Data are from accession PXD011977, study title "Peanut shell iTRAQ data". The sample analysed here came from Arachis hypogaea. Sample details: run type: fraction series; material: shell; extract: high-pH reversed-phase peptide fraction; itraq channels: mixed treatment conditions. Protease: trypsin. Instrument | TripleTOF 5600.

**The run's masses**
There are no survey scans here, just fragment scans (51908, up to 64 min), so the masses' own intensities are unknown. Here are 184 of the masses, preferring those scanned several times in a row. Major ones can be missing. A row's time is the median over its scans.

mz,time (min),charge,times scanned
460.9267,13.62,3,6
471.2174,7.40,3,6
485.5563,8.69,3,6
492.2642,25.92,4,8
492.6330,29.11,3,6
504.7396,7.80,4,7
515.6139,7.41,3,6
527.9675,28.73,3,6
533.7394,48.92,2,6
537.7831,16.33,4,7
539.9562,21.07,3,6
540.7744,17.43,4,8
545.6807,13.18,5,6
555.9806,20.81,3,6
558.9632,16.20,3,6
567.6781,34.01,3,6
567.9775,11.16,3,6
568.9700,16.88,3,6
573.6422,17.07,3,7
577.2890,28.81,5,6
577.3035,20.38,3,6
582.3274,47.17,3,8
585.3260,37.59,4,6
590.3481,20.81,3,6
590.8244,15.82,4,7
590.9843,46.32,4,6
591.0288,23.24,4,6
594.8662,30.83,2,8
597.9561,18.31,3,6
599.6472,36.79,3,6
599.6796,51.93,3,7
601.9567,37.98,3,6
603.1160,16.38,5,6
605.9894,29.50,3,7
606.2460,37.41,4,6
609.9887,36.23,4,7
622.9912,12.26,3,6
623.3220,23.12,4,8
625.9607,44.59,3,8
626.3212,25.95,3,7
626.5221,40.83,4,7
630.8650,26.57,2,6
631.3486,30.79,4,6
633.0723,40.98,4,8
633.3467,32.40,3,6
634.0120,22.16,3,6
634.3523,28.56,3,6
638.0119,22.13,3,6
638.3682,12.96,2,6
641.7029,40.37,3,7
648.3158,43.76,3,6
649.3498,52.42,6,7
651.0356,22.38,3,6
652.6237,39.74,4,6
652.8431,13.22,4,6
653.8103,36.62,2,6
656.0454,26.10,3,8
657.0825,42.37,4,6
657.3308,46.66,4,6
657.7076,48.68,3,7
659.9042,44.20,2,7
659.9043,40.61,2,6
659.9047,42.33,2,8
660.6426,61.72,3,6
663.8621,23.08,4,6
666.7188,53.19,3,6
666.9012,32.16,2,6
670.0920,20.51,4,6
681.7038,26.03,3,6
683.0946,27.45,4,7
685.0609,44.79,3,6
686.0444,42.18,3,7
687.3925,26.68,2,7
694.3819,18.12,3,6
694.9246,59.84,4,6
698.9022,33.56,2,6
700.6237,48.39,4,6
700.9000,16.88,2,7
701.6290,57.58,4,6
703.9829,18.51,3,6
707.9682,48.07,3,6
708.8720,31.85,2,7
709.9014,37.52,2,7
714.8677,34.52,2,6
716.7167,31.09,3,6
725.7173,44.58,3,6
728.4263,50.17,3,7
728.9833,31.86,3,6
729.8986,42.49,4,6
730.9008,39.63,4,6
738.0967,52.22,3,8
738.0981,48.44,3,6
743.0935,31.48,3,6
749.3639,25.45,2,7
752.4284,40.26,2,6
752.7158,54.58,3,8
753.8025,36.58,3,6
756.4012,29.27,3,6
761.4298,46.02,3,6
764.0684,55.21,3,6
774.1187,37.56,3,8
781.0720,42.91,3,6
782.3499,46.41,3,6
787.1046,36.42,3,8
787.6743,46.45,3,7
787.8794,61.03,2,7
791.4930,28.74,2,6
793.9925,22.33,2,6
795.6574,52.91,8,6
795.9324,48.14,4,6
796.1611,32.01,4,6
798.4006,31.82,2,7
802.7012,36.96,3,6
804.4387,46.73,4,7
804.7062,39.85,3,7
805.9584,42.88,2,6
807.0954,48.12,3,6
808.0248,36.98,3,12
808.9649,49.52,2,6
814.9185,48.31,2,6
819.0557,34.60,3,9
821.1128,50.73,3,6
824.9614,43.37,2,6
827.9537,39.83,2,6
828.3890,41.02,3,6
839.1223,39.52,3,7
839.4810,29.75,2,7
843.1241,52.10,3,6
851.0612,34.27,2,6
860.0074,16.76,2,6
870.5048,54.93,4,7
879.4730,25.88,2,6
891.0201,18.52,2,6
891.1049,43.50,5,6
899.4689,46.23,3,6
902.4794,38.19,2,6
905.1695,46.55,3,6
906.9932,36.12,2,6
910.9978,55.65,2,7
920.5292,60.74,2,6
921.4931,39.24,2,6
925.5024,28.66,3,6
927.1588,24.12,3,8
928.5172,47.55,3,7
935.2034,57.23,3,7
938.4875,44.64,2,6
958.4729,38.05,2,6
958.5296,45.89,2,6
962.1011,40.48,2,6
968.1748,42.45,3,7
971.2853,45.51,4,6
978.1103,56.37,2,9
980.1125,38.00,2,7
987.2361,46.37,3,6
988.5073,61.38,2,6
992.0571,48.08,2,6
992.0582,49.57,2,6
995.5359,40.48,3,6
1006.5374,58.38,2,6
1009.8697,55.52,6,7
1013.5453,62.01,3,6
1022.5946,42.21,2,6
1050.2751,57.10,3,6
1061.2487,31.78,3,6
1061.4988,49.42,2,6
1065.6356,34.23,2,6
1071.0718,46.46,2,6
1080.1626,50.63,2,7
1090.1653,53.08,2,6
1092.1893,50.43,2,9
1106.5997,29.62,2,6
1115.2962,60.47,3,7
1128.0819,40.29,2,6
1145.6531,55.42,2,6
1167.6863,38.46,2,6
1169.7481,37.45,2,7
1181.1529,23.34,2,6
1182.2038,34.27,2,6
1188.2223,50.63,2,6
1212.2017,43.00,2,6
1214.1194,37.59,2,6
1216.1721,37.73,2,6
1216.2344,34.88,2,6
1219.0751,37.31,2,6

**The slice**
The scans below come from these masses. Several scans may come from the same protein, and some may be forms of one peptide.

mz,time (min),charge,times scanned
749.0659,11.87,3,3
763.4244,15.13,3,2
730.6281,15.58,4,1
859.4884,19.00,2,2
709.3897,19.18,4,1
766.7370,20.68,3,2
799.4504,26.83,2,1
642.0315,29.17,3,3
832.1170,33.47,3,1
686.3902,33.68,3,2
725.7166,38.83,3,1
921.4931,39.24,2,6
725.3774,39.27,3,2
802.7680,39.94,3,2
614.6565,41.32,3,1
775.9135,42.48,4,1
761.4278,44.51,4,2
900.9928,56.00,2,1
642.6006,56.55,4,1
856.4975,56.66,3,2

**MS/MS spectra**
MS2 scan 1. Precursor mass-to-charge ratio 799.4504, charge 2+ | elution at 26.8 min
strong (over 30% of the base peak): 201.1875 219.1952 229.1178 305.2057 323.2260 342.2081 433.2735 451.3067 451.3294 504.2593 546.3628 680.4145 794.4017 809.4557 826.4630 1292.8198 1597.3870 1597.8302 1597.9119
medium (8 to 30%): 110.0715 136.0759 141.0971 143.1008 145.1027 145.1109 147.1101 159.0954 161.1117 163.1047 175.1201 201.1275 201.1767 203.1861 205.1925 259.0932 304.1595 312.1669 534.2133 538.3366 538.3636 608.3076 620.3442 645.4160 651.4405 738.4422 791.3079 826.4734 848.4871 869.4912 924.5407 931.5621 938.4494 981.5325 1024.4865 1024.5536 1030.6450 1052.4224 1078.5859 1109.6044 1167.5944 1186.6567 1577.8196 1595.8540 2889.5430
Candidate peptides:
1. DLIFQGDASISK[iTRAQ8plex] 0.55
2. something else 0.45
From: Legume lectin domain-containing protein (Ahy_A07g036504, A0A445CGB9), if the peptide is right
Peaks accounted for: 651.4405 y3 | 924.5407 y6 | 981.5325 y7 | 1109.6044 y8 | 229.1178 b2 | 342.2081 b3

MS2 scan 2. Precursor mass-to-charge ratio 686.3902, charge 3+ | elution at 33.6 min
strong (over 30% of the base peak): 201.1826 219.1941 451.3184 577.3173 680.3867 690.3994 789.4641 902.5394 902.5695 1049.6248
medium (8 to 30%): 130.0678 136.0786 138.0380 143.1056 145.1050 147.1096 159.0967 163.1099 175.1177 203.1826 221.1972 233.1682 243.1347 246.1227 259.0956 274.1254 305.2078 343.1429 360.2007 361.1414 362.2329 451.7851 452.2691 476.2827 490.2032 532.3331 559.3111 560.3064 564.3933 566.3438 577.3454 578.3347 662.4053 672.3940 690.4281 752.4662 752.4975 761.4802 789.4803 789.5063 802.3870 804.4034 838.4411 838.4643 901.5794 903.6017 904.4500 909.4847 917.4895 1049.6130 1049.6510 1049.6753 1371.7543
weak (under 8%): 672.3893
Candidate peptides:
1. [iTRAQ8plex]-GNTLVLFVASANDK[iTRAQ8plex] 0.99
From: PsbP C-terminal domain-containing protein (Ahy_A10g047382, A0A445B2D4)
Peaks accounted for: 451.3184 y1 | 566.3438 y2 | 680.3867 y3 | 838.4643 y5 | 909.4847 y6 | 362.2329 b1 | 476.2827 b2 | 577.3173 b3 | 690.3994 b4 | 789.4803 b5 | 902.5695 b6 | 1049.6248 b7 | 559.3111 b3-H2O | 560.3064 b3-NH3 | 672.3940 b4-H2O | 761.4802 a5

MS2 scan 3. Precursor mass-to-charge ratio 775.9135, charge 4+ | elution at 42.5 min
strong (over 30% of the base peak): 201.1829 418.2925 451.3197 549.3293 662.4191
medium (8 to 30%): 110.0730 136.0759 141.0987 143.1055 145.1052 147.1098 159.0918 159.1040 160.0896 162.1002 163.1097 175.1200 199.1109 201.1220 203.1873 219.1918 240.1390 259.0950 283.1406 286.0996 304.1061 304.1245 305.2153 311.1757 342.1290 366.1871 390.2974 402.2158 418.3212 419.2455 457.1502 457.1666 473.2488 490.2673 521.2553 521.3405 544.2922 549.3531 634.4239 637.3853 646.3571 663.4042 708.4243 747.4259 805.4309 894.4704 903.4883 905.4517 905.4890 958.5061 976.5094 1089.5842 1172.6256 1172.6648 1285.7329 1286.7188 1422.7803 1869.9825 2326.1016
Candidate peptides:
1. [iTRAQ8plex]-IMLLPEDDPNATHIM[Oxidation]IATGTGVAPFR 0.90
From: Ferredoxin--NADP reductase, chloroplastic (Ahy_B04g069861, A0A444ZDS3)
Peaks accounted for: 175.1200 y1 | 419.2455 y3 | 646.3571 y6 | 747.4259 y7 | 905.4890 y9 | 976.5094 y10 | 1089.5842 y11 | 1869.9825 y18 | 2326.1016 y22 | 418.2925 b1 | 549.3293 b2 | 662.4191 b3 | 402.2158 y3-NH3 | 473.2488 y4-NH3 | 958.5061 y10-H2O | 1422.7803 y14-CH4SO | 390.2974 a1 | 521.3405 a2 | 634.4239 a3 | 283.1406 internal PNA | 342.1290 internal PED | 110.0730 immonium H

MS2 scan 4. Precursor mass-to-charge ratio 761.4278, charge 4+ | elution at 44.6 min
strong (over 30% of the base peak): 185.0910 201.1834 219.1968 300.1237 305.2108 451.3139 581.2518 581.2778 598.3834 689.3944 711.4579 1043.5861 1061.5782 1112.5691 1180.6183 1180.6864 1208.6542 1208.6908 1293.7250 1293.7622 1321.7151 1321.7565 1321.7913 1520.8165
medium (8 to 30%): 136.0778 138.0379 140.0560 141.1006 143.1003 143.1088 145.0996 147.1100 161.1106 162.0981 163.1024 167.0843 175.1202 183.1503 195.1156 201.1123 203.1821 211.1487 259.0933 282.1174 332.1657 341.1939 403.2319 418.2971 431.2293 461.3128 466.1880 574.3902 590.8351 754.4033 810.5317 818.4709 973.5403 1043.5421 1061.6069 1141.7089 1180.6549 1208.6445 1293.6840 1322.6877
Candidate peptides:
1. [iTRAQ8plex]-REVEVGSFLPPSPSDPSFVLFK[iTRAQ8plex] 0.99
From: PsbP C-terminal domain-containing protein (Ahy_A10g047382, A0A445B2D4)
Peaks accounted for: 451.3139 y1 | 598.3834 y2 | 711.4579 y3 | 810.5317 y4 | 1141.7089 y7 | 461.3128 b1 | 818.4709 b4 | 1061.5782 b7 | 1208.6542 b8 | 1321.7565 b9 | 1043.5421 b17 2+ | 1043.5861 b7-H2O | 1180.6549 a8 | 431.2293 internal PSFV | 581.2518 internal PPSPSD | 305.2108 tag ion

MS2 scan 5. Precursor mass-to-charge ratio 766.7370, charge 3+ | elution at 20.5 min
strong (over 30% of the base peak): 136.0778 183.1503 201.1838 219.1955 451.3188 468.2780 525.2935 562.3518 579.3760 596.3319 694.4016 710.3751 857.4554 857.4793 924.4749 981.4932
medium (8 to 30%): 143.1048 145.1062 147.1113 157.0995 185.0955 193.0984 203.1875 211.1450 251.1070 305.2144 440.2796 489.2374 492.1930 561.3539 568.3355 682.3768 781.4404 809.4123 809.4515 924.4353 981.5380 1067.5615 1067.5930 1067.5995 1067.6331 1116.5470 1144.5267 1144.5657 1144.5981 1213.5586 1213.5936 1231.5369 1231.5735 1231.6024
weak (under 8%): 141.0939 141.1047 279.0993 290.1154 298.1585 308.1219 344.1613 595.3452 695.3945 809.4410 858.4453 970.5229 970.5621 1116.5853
Candidate peptides:
1. [iTRAQ8plex]-YGANVDGYSPIYDQK[iTRAQ8plex] 0.99
From: Photosystem II 10 kDa polypeptide, chloroplastic (Q2PXN6)
Peaks accounted for: 451.3188 y1 | 579.3760 y2 | 694.4016 y3 | 857.4554 y4 | 970.5621 y5 | 1067.5995 y6 | 468.2780 b1 | 525.2935 b2 | 596.3319 b3 | 710.3751 b4 | 809.4410 b5 | 924.4749 b6 | 981.4932 b7 | 1144.5657 b8 | 1231.6024 b9 | 562.3518 y2-NH3 | 1213.5936 b9-H2O | 440.2796 a1 | 568.3355 a3 | 682.3768 a4 | 183.1503 internal PI-CO | 211.1450 internal PI | 279.0993 internal YD | 290.1154 internal GYS-H2O | 308.1219 internal GYS | 489.2374 internal PIYD | 136.0778 immonium Y | 305.2144 tag ion

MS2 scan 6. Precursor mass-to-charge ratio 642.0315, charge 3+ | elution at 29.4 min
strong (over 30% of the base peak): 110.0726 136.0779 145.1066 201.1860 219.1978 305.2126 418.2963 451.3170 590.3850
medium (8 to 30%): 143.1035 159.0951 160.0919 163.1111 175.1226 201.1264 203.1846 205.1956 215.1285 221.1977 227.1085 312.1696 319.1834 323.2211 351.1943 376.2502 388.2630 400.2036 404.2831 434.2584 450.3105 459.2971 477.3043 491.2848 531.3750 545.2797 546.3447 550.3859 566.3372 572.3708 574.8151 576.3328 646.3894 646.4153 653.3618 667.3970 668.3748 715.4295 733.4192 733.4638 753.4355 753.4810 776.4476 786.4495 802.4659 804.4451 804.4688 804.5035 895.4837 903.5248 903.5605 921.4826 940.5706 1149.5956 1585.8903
Candidate peptides:
1. [iTRAQ8plex]-LIDSAVLDENVK[iTRAQ8plex] 0.99
From: DUF7903 domain-containing protein (Ahy_B01g051671, A0A445AMH8)
Peaks accounted for: 451.3170 y1 | 550.3859 y2 | 418.2963 b1 | 531.3750 b2 | 646.4153 b3 | 804.4688 b5 | 903.5605 b6 | 776.4476 y4-NH3 | 715.4295 b4-H2O | 305.2126 tag ion

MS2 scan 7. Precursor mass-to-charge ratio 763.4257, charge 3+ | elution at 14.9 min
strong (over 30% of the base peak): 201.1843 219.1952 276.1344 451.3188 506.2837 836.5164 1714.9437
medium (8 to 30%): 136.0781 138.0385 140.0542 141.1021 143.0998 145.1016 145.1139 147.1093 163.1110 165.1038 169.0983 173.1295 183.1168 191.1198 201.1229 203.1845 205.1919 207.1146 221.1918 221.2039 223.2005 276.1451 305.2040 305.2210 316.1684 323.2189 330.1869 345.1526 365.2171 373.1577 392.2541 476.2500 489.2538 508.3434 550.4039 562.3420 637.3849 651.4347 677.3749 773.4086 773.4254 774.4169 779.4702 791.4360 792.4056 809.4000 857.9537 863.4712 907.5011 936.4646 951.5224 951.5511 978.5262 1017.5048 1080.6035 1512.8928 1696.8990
Candidate peptides:
1. LSFQVSDK[iTRAQ8plex]ENGGATVK[iTRAQ8plex] 0.75
2. something else 0.25
From: Bet v I/Major latex protein domain-containing protein (Ahy_A08g040421, A0A445BZ50), if the peptide is right
Peaks accounted for: 451.3188 y1 | 651.4347 y3 | 836.5164 y6 | 201.1229 b2 | 476.2500 b4 | 173.1295 a2

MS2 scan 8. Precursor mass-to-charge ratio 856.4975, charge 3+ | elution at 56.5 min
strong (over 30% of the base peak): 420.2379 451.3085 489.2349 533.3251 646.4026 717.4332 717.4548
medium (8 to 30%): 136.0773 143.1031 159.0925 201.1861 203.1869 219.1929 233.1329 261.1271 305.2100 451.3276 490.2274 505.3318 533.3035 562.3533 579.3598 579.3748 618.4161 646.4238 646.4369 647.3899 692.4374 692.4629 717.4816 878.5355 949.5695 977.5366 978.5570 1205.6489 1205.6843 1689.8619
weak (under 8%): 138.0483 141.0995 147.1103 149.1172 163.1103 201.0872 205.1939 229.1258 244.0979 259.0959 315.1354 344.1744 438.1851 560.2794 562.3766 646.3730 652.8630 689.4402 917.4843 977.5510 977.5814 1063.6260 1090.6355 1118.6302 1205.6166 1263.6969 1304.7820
Candidate peptides:
1. [iTRAQ8plex]-DILAPYLDVAENAWLQK[iTRAQ8plex] 0.99
From: Xaa-Pro aminopeptidase P (Ahy_B05g079414, A0A444Z9S5)
Peaks accounted for: 579.3748 y2 | 692.4629 y3 | 878.5355 y4 | 949.5695 y5 | 1063.6260 y6 | 1263.6969 y8 | 420.2379 b1 | 533.3251 b2 | 646.4026 b3 | 717.4548 b4 | 977.5510 b6 | 1090.6355 b7 | 1205.6843 b8 | 562.3533 y2-NH3 | 917.4843 y13-NH3 2+ | 505.3318 a2 | 618.4161 a3 | 489.2349 internal PYLD | 136.0773 immonium Y | 159.0925 immonium W | 305.2100 tag ion

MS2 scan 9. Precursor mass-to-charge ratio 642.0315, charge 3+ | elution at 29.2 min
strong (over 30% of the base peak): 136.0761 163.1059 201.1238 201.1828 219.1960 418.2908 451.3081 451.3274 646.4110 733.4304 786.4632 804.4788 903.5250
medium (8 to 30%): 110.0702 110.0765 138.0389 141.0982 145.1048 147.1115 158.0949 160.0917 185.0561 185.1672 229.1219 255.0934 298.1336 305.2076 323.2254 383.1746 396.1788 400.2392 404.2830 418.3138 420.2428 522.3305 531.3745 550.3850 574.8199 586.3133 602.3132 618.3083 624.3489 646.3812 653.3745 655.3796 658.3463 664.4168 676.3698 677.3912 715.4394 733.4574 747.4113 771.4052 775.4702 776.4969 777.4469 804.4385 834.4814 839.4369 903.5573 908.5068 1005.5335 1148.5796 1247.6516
Same precursor as scan 6 and at about the same time. Recurring here: that scan's b1, b2, b3, b5, b6 and y2.
Candidate peptides:
1. [iTRAQ8plex]-LIDSAVLDENVK[iTRAQ8plex] 0.99
From: DUF7903 domain-containing protein (Ahy_B01g051671, A0A445AMH8)
Peaks accounted for: 550.3850 y2 | 664.4168 y3 | 908.5068 y5 | 418.2908 b1 | 531.3745 b2 | 646.4110 b3 | 733.4304 b4 | 804.4788 b5 | 903.5573 b6 | 775.4702 y4-H2O | 715.4394 b4-H2O | 786.4632 b5-H2O

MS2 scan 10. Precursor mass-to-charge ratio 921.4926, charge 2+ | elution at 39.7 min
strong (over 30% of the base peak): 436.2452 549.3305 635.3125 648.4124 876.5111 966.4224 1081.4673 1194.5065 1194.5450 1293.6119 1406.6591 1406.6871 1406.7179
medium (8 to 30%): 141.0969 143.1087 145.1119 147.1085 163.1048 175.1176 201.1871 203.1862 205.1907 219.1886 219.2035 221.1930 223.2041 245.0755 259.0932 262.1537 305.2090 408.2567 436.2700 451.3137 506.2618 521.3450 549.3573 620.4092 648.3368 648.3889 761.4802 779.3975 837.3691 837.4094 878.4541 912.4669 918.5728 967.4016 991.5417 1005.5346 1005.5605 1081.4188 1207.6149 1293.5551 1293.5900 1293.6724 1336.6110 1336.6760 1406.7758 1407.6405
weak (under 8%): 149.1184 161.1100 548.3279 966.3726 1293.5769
Candidate peptides:
1. [iTRAQ8plex]-MLVLDESDEMLSR 0.99
From: RNA helicase (Ahy_A03g010384, A0A445DMJ3)
Peaks accounted for: 175.1176 y1 | 262.1537 y2 | 635.3125 y5 | 837.3691 y7 | 966.4224 y8 | 1081.4673 y9 | 1194.5450 y10 | 1293.5900 y11 | 1406.6871 y12 | 436.2452 b1 | 549.3305 b2 | 648.4124 b3 | 761.4802 b4 | 876.5111 b5 | 1005.5605 b6 | 1207.6149 b8 | 1336.6760 b9 | 408.2567 a1 | 521.3450 a2 | 620.4092 a3 | 912.4669 precursor-H2O 2+ | 245.0755 internal DE | 305.2090 tag ion

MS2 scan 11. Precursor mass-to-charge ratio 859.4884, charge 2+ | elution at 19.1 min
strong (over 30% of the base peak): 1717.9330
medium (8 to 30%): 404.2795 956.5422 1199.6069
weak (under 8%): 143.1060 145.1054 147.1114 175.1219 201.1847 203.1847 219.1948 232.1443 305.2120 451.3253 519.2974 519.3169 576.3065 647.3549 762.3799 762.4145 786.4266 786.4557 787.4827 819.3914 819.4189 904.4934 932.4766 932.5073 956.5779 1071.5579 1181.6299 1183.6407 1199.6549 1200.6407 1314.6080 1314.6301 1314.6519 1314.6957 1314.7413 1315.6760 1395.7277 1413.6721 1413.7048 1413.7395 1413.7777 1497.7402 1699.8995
Candidate peptides:
1. [iTRAQ8plex]-VDQN[Deamidated]GLPLGTSVGR 0.90
From: Legume lectin domain-containing protein (Ahy_A07g036504, A0A445CGB9)
Peaks accounted for: 175.1219 y1 | 232.1443 y2 | 519.2974 y5 | 576.3065 y6 | 786.4557 y8 | 956.5422 y10 | 1314.6519 y13 | 404.2795 b1 | 519.3169 b2 | 647.3549 b3 | 762.3799 b4 | 819.4189 b5 | 932.5073 b6 | 1199.6549 b9 | 1181.6299 b9-H2O | 1717.9330 precursor | 305.2120 tag ion

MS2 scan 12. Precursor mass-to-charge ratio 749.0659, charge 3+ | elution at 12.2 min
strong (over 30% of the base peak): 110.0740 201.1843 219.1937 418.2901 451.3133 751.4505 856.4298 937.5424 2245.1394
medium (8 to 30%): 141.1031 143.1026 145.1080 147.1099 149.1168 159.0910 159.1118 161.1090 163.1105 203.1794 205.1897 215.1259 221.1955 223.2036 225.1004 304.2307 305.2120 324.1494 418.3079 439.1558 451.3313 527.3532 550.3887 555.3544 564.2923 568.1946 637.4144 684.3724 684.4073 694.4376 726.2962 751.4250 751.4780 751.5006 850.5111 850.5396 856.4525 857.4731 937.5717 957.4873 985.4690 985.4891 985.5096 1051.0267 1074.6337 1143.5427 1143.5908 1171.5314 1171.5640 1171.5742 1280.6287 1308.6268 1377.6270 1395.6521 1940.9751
Candidate peptides:
1. [iTRAQ8plex]-LHEGDEWHSVGGSVK[iTRAQ8plex] 0.99
From: Bet v I/Major latex protein domain-containing protein (Ahy_A08g040421, A0A445BZ50)
Peaks accounted for: 451.3133 y1 | 550.3887 y2 | 637.4144 y3 | 694.4376 y4 | 751.4505 y5 | 850.5396 y6 | 937.5717 y7 | 1074.6337 y8 | 418.2901 b1 | 555.3544 b2 | 684.4073 b3 | 856.4525 b5 | 985.4891 b6 | 1171.5640 b7 | 1308.6268 b8 | 1395.6521 b9 | 1377.6270 b9-H2O | 527.3532 a2 | 957.4873 a6 | 1280.6287 a8 | 439.1558 internal HEGD | 110.0740 immonium H | 159.0910 immonium W | 305.2120 tag ion

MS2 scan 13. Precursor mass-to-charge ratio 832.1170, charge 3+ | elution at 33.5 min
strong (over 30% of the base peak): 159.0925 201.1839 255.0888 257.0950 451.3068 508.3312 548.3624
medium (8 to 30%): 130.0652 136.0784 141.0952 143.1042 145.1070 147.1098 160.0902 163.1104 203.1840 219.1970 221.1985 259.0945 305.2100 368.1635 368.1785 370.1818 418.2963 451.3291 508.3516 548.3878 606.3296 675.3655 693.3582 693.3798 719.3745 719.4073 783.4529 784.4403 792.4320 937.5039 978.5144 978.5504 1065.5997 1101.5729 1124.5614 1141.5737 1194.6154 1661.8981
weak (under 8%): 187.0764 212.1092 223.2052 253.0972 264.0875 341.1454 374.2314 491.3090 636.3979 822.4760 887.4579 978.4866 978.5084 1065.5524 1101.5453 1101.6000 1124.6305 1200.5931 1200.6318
Candidate peptides:
1. [iTRAQ8plex]-IGEDPAVDVWM[Oxidation]ADNLPK[iTRAQ8plex] 0.90
From: Xaa-Pro aminopeptidase P (Ahy_B05g079414, A0A444Z9S5)
Peaks accounted for: 451.3068 y1 | 548.3624 y2 | 418.2963 b1 | 719.3745 b4 | 887.4579 b6 | 1101.5729 b8 | 1200.6318 b9 | 159.0925 immonium W | 305.2100 tag ion

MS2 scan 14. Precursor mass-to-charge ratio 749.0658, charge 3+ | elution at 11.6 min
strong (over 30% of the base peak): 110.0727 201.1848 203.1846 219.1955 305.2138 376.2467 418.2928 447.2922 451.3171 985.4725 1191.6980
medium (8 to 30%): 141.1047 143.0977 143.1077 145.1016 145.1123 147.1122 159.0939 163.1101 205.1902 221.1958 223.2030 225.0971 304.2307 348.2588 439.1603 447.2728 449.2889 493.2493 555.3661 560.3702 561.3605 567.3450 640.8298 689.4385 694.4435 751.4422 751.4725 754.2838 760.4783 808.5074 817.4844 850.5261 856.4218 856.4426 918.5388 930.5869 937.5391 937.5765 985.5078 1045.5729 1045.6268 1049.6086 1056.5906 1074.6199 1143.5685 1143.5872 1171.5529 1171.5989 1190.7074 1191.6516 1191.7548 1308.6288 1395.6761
The same precursor as scan 12. The peaks in common include that scan's b7, b8, b9, y1, y4, y6, y7 and y8.
Candidate peptides:
1. [iTRAQ8plex]-LHEGDEWHSVGGSVK[iTRAQ8plex] 0.99
From: Bet v I/Major latex protein domain-containing protein (Ahy_A08g040421, A0A445BZ50)
Peaks accounted for: 451.3171 y1 | 694.4435 y4 | 751.4725 y5 | 850.5261 y6 | 937.5765 y7 | 1074.6199 y8 | 418.2928 b1 | 555.3661 b2 | 856.4426 b5 | 985.4725 b6 | 493.2493 b6 2+ | 1171.5529 b7 | 1308.6288 b8 | 1395.6761 b9 | 1056.5906 y8-H2O | 1143.5685 a7 | 439.1603 internal HEGD | 110.0727 immonium H | 159.0939 immonium W | 305.2138 tag ion

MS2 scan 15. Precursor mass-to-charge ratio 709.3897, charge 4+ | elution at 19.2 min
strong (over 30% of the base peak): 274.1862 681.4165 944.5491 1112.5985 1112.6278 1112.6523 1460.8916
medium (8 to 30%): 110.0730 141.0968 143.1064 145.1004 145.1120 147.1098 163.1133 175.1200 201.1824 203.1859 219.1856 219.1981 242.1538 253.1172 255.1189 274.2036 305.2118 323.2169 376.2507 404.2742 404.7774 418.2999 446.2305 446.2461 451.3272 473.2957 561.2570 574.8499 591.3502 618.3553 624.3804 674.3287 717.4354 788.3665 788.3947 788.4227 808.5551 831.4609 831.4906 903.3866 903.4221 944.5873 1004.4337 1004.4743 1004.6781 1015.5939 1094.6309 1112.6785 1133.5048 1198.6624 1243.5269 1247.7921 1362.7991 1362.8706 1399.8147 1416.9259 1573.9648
Candidate peptides:
1. [iTRAQ8plex]-AK[iTRAQ8plex]PVSGVNVLQETN[Deamidated]NIDGDVR 0.90
2. [iTRAQ8plex]-AK[iTRAQ8plex]PVSGVNVLQETNN[Deamidated]IDGDVR 0.05
From: Alpha-1,3-mannosyl-glycoprotein 2-beta-N-acetylglucosaminyltransferase (Ahy_A01g004703, A0A445EWX8)
Peaks accounted for under the best match: 175.1200 y1 | 274.1862 y2 | 446.2305 y4 | 561.2570 y5 | 788.3947 y7 | 903.4221 y8 | 1004.4743 y9 | 1133.5048 y10 | 376.2507 b1 | 808.5551 b2 | 404.7774 b2 2+ | 1004.6781 b4 | 1247.7921 b7 | 681.4165 b8 2+ | 1460.8916 b9 | 1573.9648 b10 | 305.2118 tag ion

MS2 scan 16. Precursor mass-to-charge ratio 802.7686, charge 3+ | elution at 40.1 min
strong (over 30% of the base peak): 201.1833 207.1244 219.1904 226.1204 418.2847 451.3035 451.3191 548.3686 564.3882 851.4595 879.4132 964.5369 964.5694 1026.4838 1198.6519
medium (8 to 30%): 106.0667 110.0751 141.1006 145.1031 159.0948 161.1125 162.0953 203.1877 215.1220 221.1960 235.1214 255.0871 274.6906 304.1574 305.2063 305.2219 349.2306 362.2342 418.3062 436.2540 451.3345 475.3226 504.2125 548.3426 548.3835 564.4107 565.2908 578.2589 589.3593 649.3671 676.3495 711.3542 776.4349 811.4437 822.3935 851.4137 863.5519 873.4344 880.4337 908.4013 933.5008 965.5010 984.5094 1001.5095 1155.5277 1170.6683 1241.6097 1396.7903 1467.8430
Candidate peptides:
1. [iTRAQ8plex]-MEEQGFESTTVADILK[iTRAQ8plex] 0.90
From: CBS domain-containing protein (Ahy_B07g087366, A0A444YBV0)
Peaks accounted for: 451.3191 y1 | 564.4107 y2 | 863.5519 y5 | 436.2540 b1 | 565.2908 b2 | 822.3935 b4 | 879.4132 b5 | 1026.4838 b6 | 1155.5277 b7

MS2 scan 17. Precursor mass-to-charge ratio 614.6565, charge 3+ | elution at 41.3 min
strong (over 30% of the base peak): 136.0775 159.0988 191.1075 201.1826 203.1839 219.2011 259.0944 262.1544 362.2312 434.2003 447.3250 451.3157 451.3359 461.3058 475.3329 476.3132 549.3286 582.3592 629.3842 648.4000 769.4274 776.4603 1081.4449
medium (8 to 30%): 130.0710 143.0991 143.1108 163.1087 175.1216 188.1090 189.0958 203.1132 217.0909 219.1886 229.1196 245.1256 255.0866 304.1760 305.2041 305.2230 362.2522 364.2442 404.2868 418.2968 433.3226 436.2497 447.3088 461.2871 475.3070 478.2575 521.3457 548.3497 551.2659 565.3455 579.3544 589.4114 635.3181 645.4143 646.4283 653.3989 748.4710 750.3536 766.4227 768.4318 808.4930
Same neutral mass as scan 10, in a different charge state, but 2 min later. Shared peaks include scan 10's b1, b2, b3, y1, y2, y5 and y9.
Candidate peptides:
1. [iTRAQ8plex]-MLVLDESDEMLSR 0.99
From: RNA helicase (Ahy_A03g010384, A0A445DMJ3)
Peaks accounted for: 175.1216 y1 | 262.1544 y2 | 635.3181 y5 | 750.3536 y6 | 1081.4449 y9 | 436.2497 b1 | 549.3286 b2 | 648.4000 b3 | 245.1256 y2-NH3 | 521.3457 a2

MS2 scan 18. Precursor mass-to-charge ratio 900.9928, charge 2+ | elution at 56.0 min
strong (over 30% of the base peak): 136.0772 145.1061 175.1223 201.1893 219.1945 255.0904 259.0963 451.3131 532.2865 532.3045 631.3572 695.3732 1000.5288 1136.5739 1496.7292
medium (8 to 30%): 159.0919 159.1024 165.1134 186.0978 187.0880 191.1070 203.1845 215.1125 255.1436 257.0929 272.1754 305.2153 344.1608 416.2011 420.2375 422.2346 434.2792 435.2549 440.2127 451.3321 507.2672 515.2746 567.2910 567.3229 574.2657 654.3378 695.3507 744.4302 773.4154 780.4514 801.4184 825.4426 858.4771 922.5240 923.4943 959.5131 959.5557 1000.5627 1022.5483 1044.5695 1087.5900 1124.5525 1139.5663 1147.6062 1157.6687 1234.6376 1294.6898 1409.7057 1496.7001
Candidate peptides:
1. [iTRAQ8plex]-SDFFPGLGWMLAR 0.90
From: Alpha-1,3-mannosyl-glycoprotein 2-beta-N-acetylglucosaminyltransferase (Ahy_A01g004703, A0A445EWX8)
Peaks accounted for: 175.1223 y1 | 1000.5288 y9 | 1147.6062 y10 | 1294.6898 y11 | 1409.7057 y12 | 507.2672 b2 | 654.3378 b3 | 801.4184 b4 | 773.4154 a4 | 159.0919 immonium W | 305.2153 tag ion
Probably co-isolated: [iTRAQ8plex]-FDGAINVDVTEFQTNLVPYPR [z=3] - 532.2865 y4 | 631.3572 y5 | 858.4771 y7 | 1087.5900 y9

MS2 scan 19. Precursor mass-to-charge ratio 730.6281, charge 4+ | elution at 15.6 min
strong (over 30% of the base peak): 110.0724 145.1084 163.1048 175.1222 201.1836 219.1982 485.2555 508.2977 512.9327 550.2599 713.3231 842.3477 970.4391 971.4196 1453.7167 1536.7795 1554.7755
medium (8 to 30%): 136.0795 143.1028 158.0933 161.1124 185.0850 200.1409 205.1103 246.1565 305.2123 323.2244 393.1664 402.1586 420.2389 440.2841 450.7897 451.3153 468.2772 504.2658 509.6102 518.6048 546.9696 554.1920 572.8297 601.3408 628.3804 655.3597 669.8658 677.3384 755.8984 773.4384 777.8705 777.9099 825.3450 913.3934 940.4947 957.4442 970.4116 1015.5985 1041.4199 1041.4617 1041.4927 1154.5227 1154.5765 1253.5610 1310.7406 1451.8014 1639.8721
Candidate peptides:
1. [iTRAQ8plex]-YK[iTRAQ8plex]NEGHDTIVLAGAEYGSGSSR 0.99
From: aconitate hydratase (Ahy_A08g039624, A0A445BWT0)
Peaks accounted for: 175.1222 y1 | 550.2599 y6 | 713.3231 y7 | 842.3477 y8 | 913.3934 y9 | 970.4116 y10 | 1041.4617 y11 | 1154.5227 y12 | 468.2772 b1 | 450.7897 b2 2+ | 518.6048 b8 3+ | 158.0933 y1-NH3 | 825.3450 y8-NH3 | 1536.7795 b8-NH3 | 440.2841 a1 | 110.0724 immonium H | 305.2123 tag ion

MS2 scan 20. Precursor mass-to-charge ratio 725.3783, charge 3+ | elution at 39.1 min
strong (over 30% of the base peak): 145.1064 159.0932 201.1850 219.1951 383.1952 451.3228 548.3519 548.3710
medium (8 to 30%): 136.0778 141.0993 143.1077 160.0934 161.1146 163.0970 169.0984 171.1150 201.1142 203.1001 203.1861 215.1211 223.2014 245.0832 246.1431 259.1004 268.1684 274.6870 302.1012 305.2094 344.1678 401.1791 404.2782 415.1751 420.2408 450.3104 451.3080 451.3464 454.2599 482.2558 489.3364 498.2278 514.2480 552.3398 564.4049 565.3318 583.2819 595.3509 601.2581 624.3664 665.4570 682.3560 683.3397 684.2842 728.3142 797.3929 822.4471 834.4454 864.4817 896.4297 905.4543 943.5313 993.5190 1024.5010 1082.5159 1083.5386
Candidate peptides:
1. IGEDPAVDVWMADNLPK[iTRAQ8plex] 0.70
2. something else 0.30
From: Xaa-Pro aminopeptidase P (Ahy_B05g079414, A0A444Z9S5), if the peptide is right
Peaks accounted for: 451.3228 y1 | 548.3710 y2 | 274.6870 y2 2+ | 171.1150 b2 | 415.1751 b4 | 583.2819 b6 | 896.4297 b9 | 1082.5159 b10 | 993.5190 y15-H2O 2+ | 383.1952 internal DPAV | 401.1791 internal DVW | 159.0932 immonium W

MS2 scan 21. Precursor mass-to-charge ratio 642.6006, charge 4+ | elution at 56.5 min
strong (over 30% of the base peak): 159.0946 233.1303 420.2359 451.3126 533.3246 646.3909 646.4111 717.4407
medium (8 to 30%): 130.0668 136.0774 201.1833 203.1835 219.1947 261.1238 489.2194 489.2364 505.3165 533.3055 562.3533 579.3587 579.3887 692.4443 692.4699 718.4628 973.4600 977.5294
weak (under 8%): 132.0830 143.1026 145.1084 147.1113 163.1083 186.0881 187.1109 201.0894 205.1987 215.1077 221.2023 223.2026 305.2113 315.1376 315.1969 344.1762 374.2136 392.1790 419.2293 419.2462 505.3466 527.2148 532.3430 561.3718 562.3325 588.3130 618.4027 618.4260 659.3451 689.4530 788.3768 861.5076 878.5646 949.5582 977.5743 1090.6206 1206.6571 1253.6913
Same neutral mass as scan 8, at another charge and at about the same time. Shared peaks include scan 8's b1, b2, b3, b4 and y3.
Candidate peptides:
1. [iTRAQ8plex]-DILAPYLDVAENAWLQK[iTRAQ8plex] 0.90
From: Xaa-Pro aminopeptidase P (Ahy_B05g079414, A0A444Z9S5)
Peaks accounted for: 451.3126 y1 | 692.4699 y3 | 420.2359 b1 | 533.3246 b2 | 646.4111 b3 | 717.4407 b4 | 977.5743 b6 | 562.3533 y2-NH3 | 861.5076 y4-NH3 | 588.3130 y7-NH3 2+ | 618.4027 a3 | 689.4530 a4 | 186.0881 internal NA | 201.0894 internal AE | 233.1303 internal PY-CO | 261.1238 internal PY | 392.1790 internal YLD | 489.2364 internal PYLD | 659.3451 internal PYLDVA | 136.0774 immonium Y | 159.0946 immonium W | 305.2113 tag ion

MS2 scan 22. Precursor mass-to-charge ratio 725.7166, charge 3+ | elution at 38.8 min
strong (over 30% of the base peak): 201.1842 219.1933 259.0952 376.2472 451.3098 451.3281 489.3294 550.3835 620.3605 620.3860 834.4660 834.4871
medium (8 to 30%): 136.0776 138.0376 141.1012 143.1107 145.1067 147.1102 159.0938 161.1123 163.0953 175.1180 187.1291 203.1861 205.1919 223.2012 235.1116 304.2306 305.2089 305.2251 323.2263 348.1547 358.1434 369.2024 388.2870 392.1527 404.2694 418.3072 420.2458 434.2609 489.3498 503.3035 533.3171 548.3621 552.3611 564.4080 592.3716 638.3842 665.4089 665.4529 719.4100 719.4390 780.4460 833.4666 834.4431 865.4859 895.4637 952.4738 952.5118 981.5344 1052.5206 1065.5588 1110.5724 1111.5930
Candidate peptides:
1. [iTRAQ8plex]-AIMVDFELGDDDVK[iTRAQ8plex] 0.99
From: Cytochrome P450 (Ahy_B03g068706, A0A445AAL9)
Peaks accounted for: 451.3098 y1 | 550.3835 y2 | 665.4089 y3 | 780.4460 y4 | 895.4637 y5 | 952.4738 y6 | 1065.5588 y7 | 376.2472 b1 | 489.3294 b2 | 719.4390 b4 | 834.4660 b5 | 981.5344 b6 | 1110.5724 b7 | 592.3716 a3 | 305.2089 tag ion

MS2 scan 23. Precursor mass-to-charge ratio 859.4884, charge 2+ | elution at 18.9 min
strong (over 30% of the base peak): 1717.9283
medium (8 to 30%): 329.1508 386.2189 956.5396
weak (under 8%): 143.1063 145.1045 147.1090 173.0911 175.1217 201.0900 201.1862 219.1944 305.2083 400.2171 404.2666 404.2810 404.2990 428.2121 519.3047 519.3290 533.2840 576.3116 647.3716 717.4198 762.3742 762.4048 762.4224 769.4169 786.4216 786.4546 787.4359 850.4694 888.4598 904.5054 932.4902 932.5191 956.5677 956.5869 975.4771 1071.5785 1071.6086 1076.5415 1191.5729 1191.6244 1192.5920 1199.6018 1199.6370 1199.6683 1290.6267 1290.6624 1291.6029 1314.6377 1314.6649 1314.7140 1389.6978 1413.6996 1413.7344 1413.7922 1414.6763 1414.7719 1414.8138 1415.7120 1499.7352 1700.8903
Same precursor as scan 11 and at about the same time. Recurring here: that scan's b2, b6, b9, y1, y6, y8, y10 and y13.
Candidate peptides:
1. [iTRAQ8plex]-VDQN[Deamidated]GLPLGTSVGR 0.75
2. something else 0.25
From: Legume lectin domain-containing protein (Ahy_A07g036504, A0A445CGB9), if the peptide is right
Peaks accounted for: 175.1217 y1 | 576.3116 y6 | 786.4546 y8 | 956.5396 y10 | 1071.5785 y11 | 1199.6370 y12 | 1314.6649 y13 | 404.2810 b1 | 519.3047 b2 | 647.3716 b3 | 762.4048 b4 | 932.4902 b6 | 1199.6683 b9 | 769.4169 y8-NH3 | 904.5054 a6 | 850.4694 precursor-H2O 2+ | 1717.9283 precursor

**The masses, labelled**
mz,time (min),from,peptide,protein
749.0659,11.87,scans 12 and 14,[iTRAQ8plex]-LHEGDEWHSVGGSVK[iTRAQ8plex],Bet v I/Major latex protein domain-containing protein (A0A445BZ50)
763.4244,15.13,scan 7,LSFQVSDK[iTRAQ8plex]ENGGATVK[iTRAQ8plex] (uncertain),"Bet v I/Major latex protein domain-containing protein (A0A445BZ50), if the peptide is right"
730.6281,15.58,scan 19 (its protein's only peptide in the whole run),[iTRAQ8plex]-YK[iTRAQ8plex]NEGHDTIVLAGAEYGSGSSR,aconitate hydratase (A0A445BWT0) (rests on one peptide)
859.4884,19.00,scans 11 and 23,[iTRAQ8plex]-VDQN[Deamidated]GLPLGTSVGR,Legume lectin domain-containing protein (A0A445CGB9)
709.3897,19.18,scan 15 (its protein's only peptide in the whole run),[iTRAQ8plex]-AK[iTRAQ8plex]PVSGVNVLQETN[Deamidated]NIDGDVR (site uncertain),"Alpha-1,3-mannosyl-glycoprotein 2-beta-N-acetylglucosaminyltransferase (A0A445EWX8) (rests on one peptide)"
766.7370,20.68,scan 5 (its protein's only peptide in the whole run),[iTRAQ8plex]-YGANVDGYSPIYDQK[iTRAQ8plex],"Photosystem II 10 kDa polypeptide, chloroplastic (Q2PXN6) (rests on one peptide)"
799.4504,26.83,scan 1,DLIFQGDASISK[iTRAQ8plex] (uncertain),"Legume lectin domain-containing protein (A0A445CGB9), if the peptide is right"
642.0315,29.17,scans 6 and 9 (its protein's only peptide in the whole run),[iTRAQ8plex]-LIDSAVLDENVK[iTRAQ8plex],DUF7903 domain-containing protein (A0A445AMH8) (rests on one peptide)
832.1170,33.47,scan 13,[iTRAQ8plex]-IGEDPAVDVWM[Oxidation]ADNLPK[iTRAQ8plex],Xaa-Pro aminopeptidase P (A0A444Z9S5)
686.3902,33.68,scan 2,[iTRAQ8plex]-GNTLVLFVASANDK[iTRAQ8plex],PsbP C-terminal domain-containing protein (A0A445B2D4)
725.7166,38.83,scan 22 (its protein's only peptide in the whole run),[iTRAQ8plex]-AIMVDFELGDDDVK[iTRAQ8plex],Cytochrome P450 (A0A445AAL9) (rests on one peptide)
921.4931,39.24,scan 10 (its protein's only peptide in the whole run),[iTRAQ8plex]-MLVLDESDEMLSR,RNA helicase (A0A445DMJ3) (rests on one peptide)
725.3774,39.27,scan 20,IGEDPAVDVWMADNLPK[iTRAQ8plex] (uncertain),"Xaa-Pro aminopeptidase P (A0A444Z9S5), if the peptide is right"
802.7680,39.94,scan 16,[iTRAQ8plex]-MEEQGFESTTVADILK[iTRAQ8plex],CBS domain-containing protein (A0A444YBV0)
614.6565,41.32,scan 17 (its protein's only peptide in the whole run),[iTRAQ8plex]-MLVLDESDEMLSR,RNA helicase (A0A445DMJ3) (rests on one peptide)
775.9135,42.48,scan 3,[iTRAQ8plex]-IMLLPEDDPNATHIM[Oxidation]IATGTGVAPFR,"Ferredoxin--NADP reductase, chloroplastic (A0A444ZDS3)"
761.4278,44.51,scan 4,[iTRAQ8plex]-REVEVGSFLPPSPSDPSFVLFK[iTRAQ8plex],PsbP C-terminal domain-containing protein (A0A445B2D4)
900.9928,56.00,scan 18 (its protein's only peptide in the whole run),[iTRAQ8plex]-SDFFPGLGWMLAR,"Alpha-1,3-mannosyl-glycoprotein 2-beta-N-acetylglucosaminyltransferase (A0A445EWX8) (rests on one peptide)"
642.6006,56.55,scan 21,[iTRAQ8plex]-DILAPYLDVAENAWLQK[iTRAQ8plex],Xaa-Pro aminopeptidase P (A0A444Z9S5)
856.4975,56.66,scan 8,[iTRAQ8plex]-DILAPYLDVAENAWLQK[iTRAQ8plex],Xaa-Pro aminopeptidase P (A0A444Z9S5)

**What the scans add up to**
- Scans 2 and 4: 2 peptides of PsbP C-terminal domain-containing protein (Ahy_A10g047382, A0A445B2D4). These scans cover residues 62-83 and 225-238 of its 256 residues.
- Scans 8, 13 and 21: 2 peptides of Xaa-Pro aminopeptidase P (Ahy_B05g079414, A0A444Z9S5). These scans cover residues 87-103 and 656-672 of its 679 residues. Scan 20 may belong here too.
- Scans 15 and 18: 2 peptides of Alpha-1,3-mannosyl-glycoprotein 2-beta-N-acetylglucosaminyltransferase (Ahy_A01g004703, A0A445EWX8). These scans cover residues 259-271 and 363-383 of its 446 residues.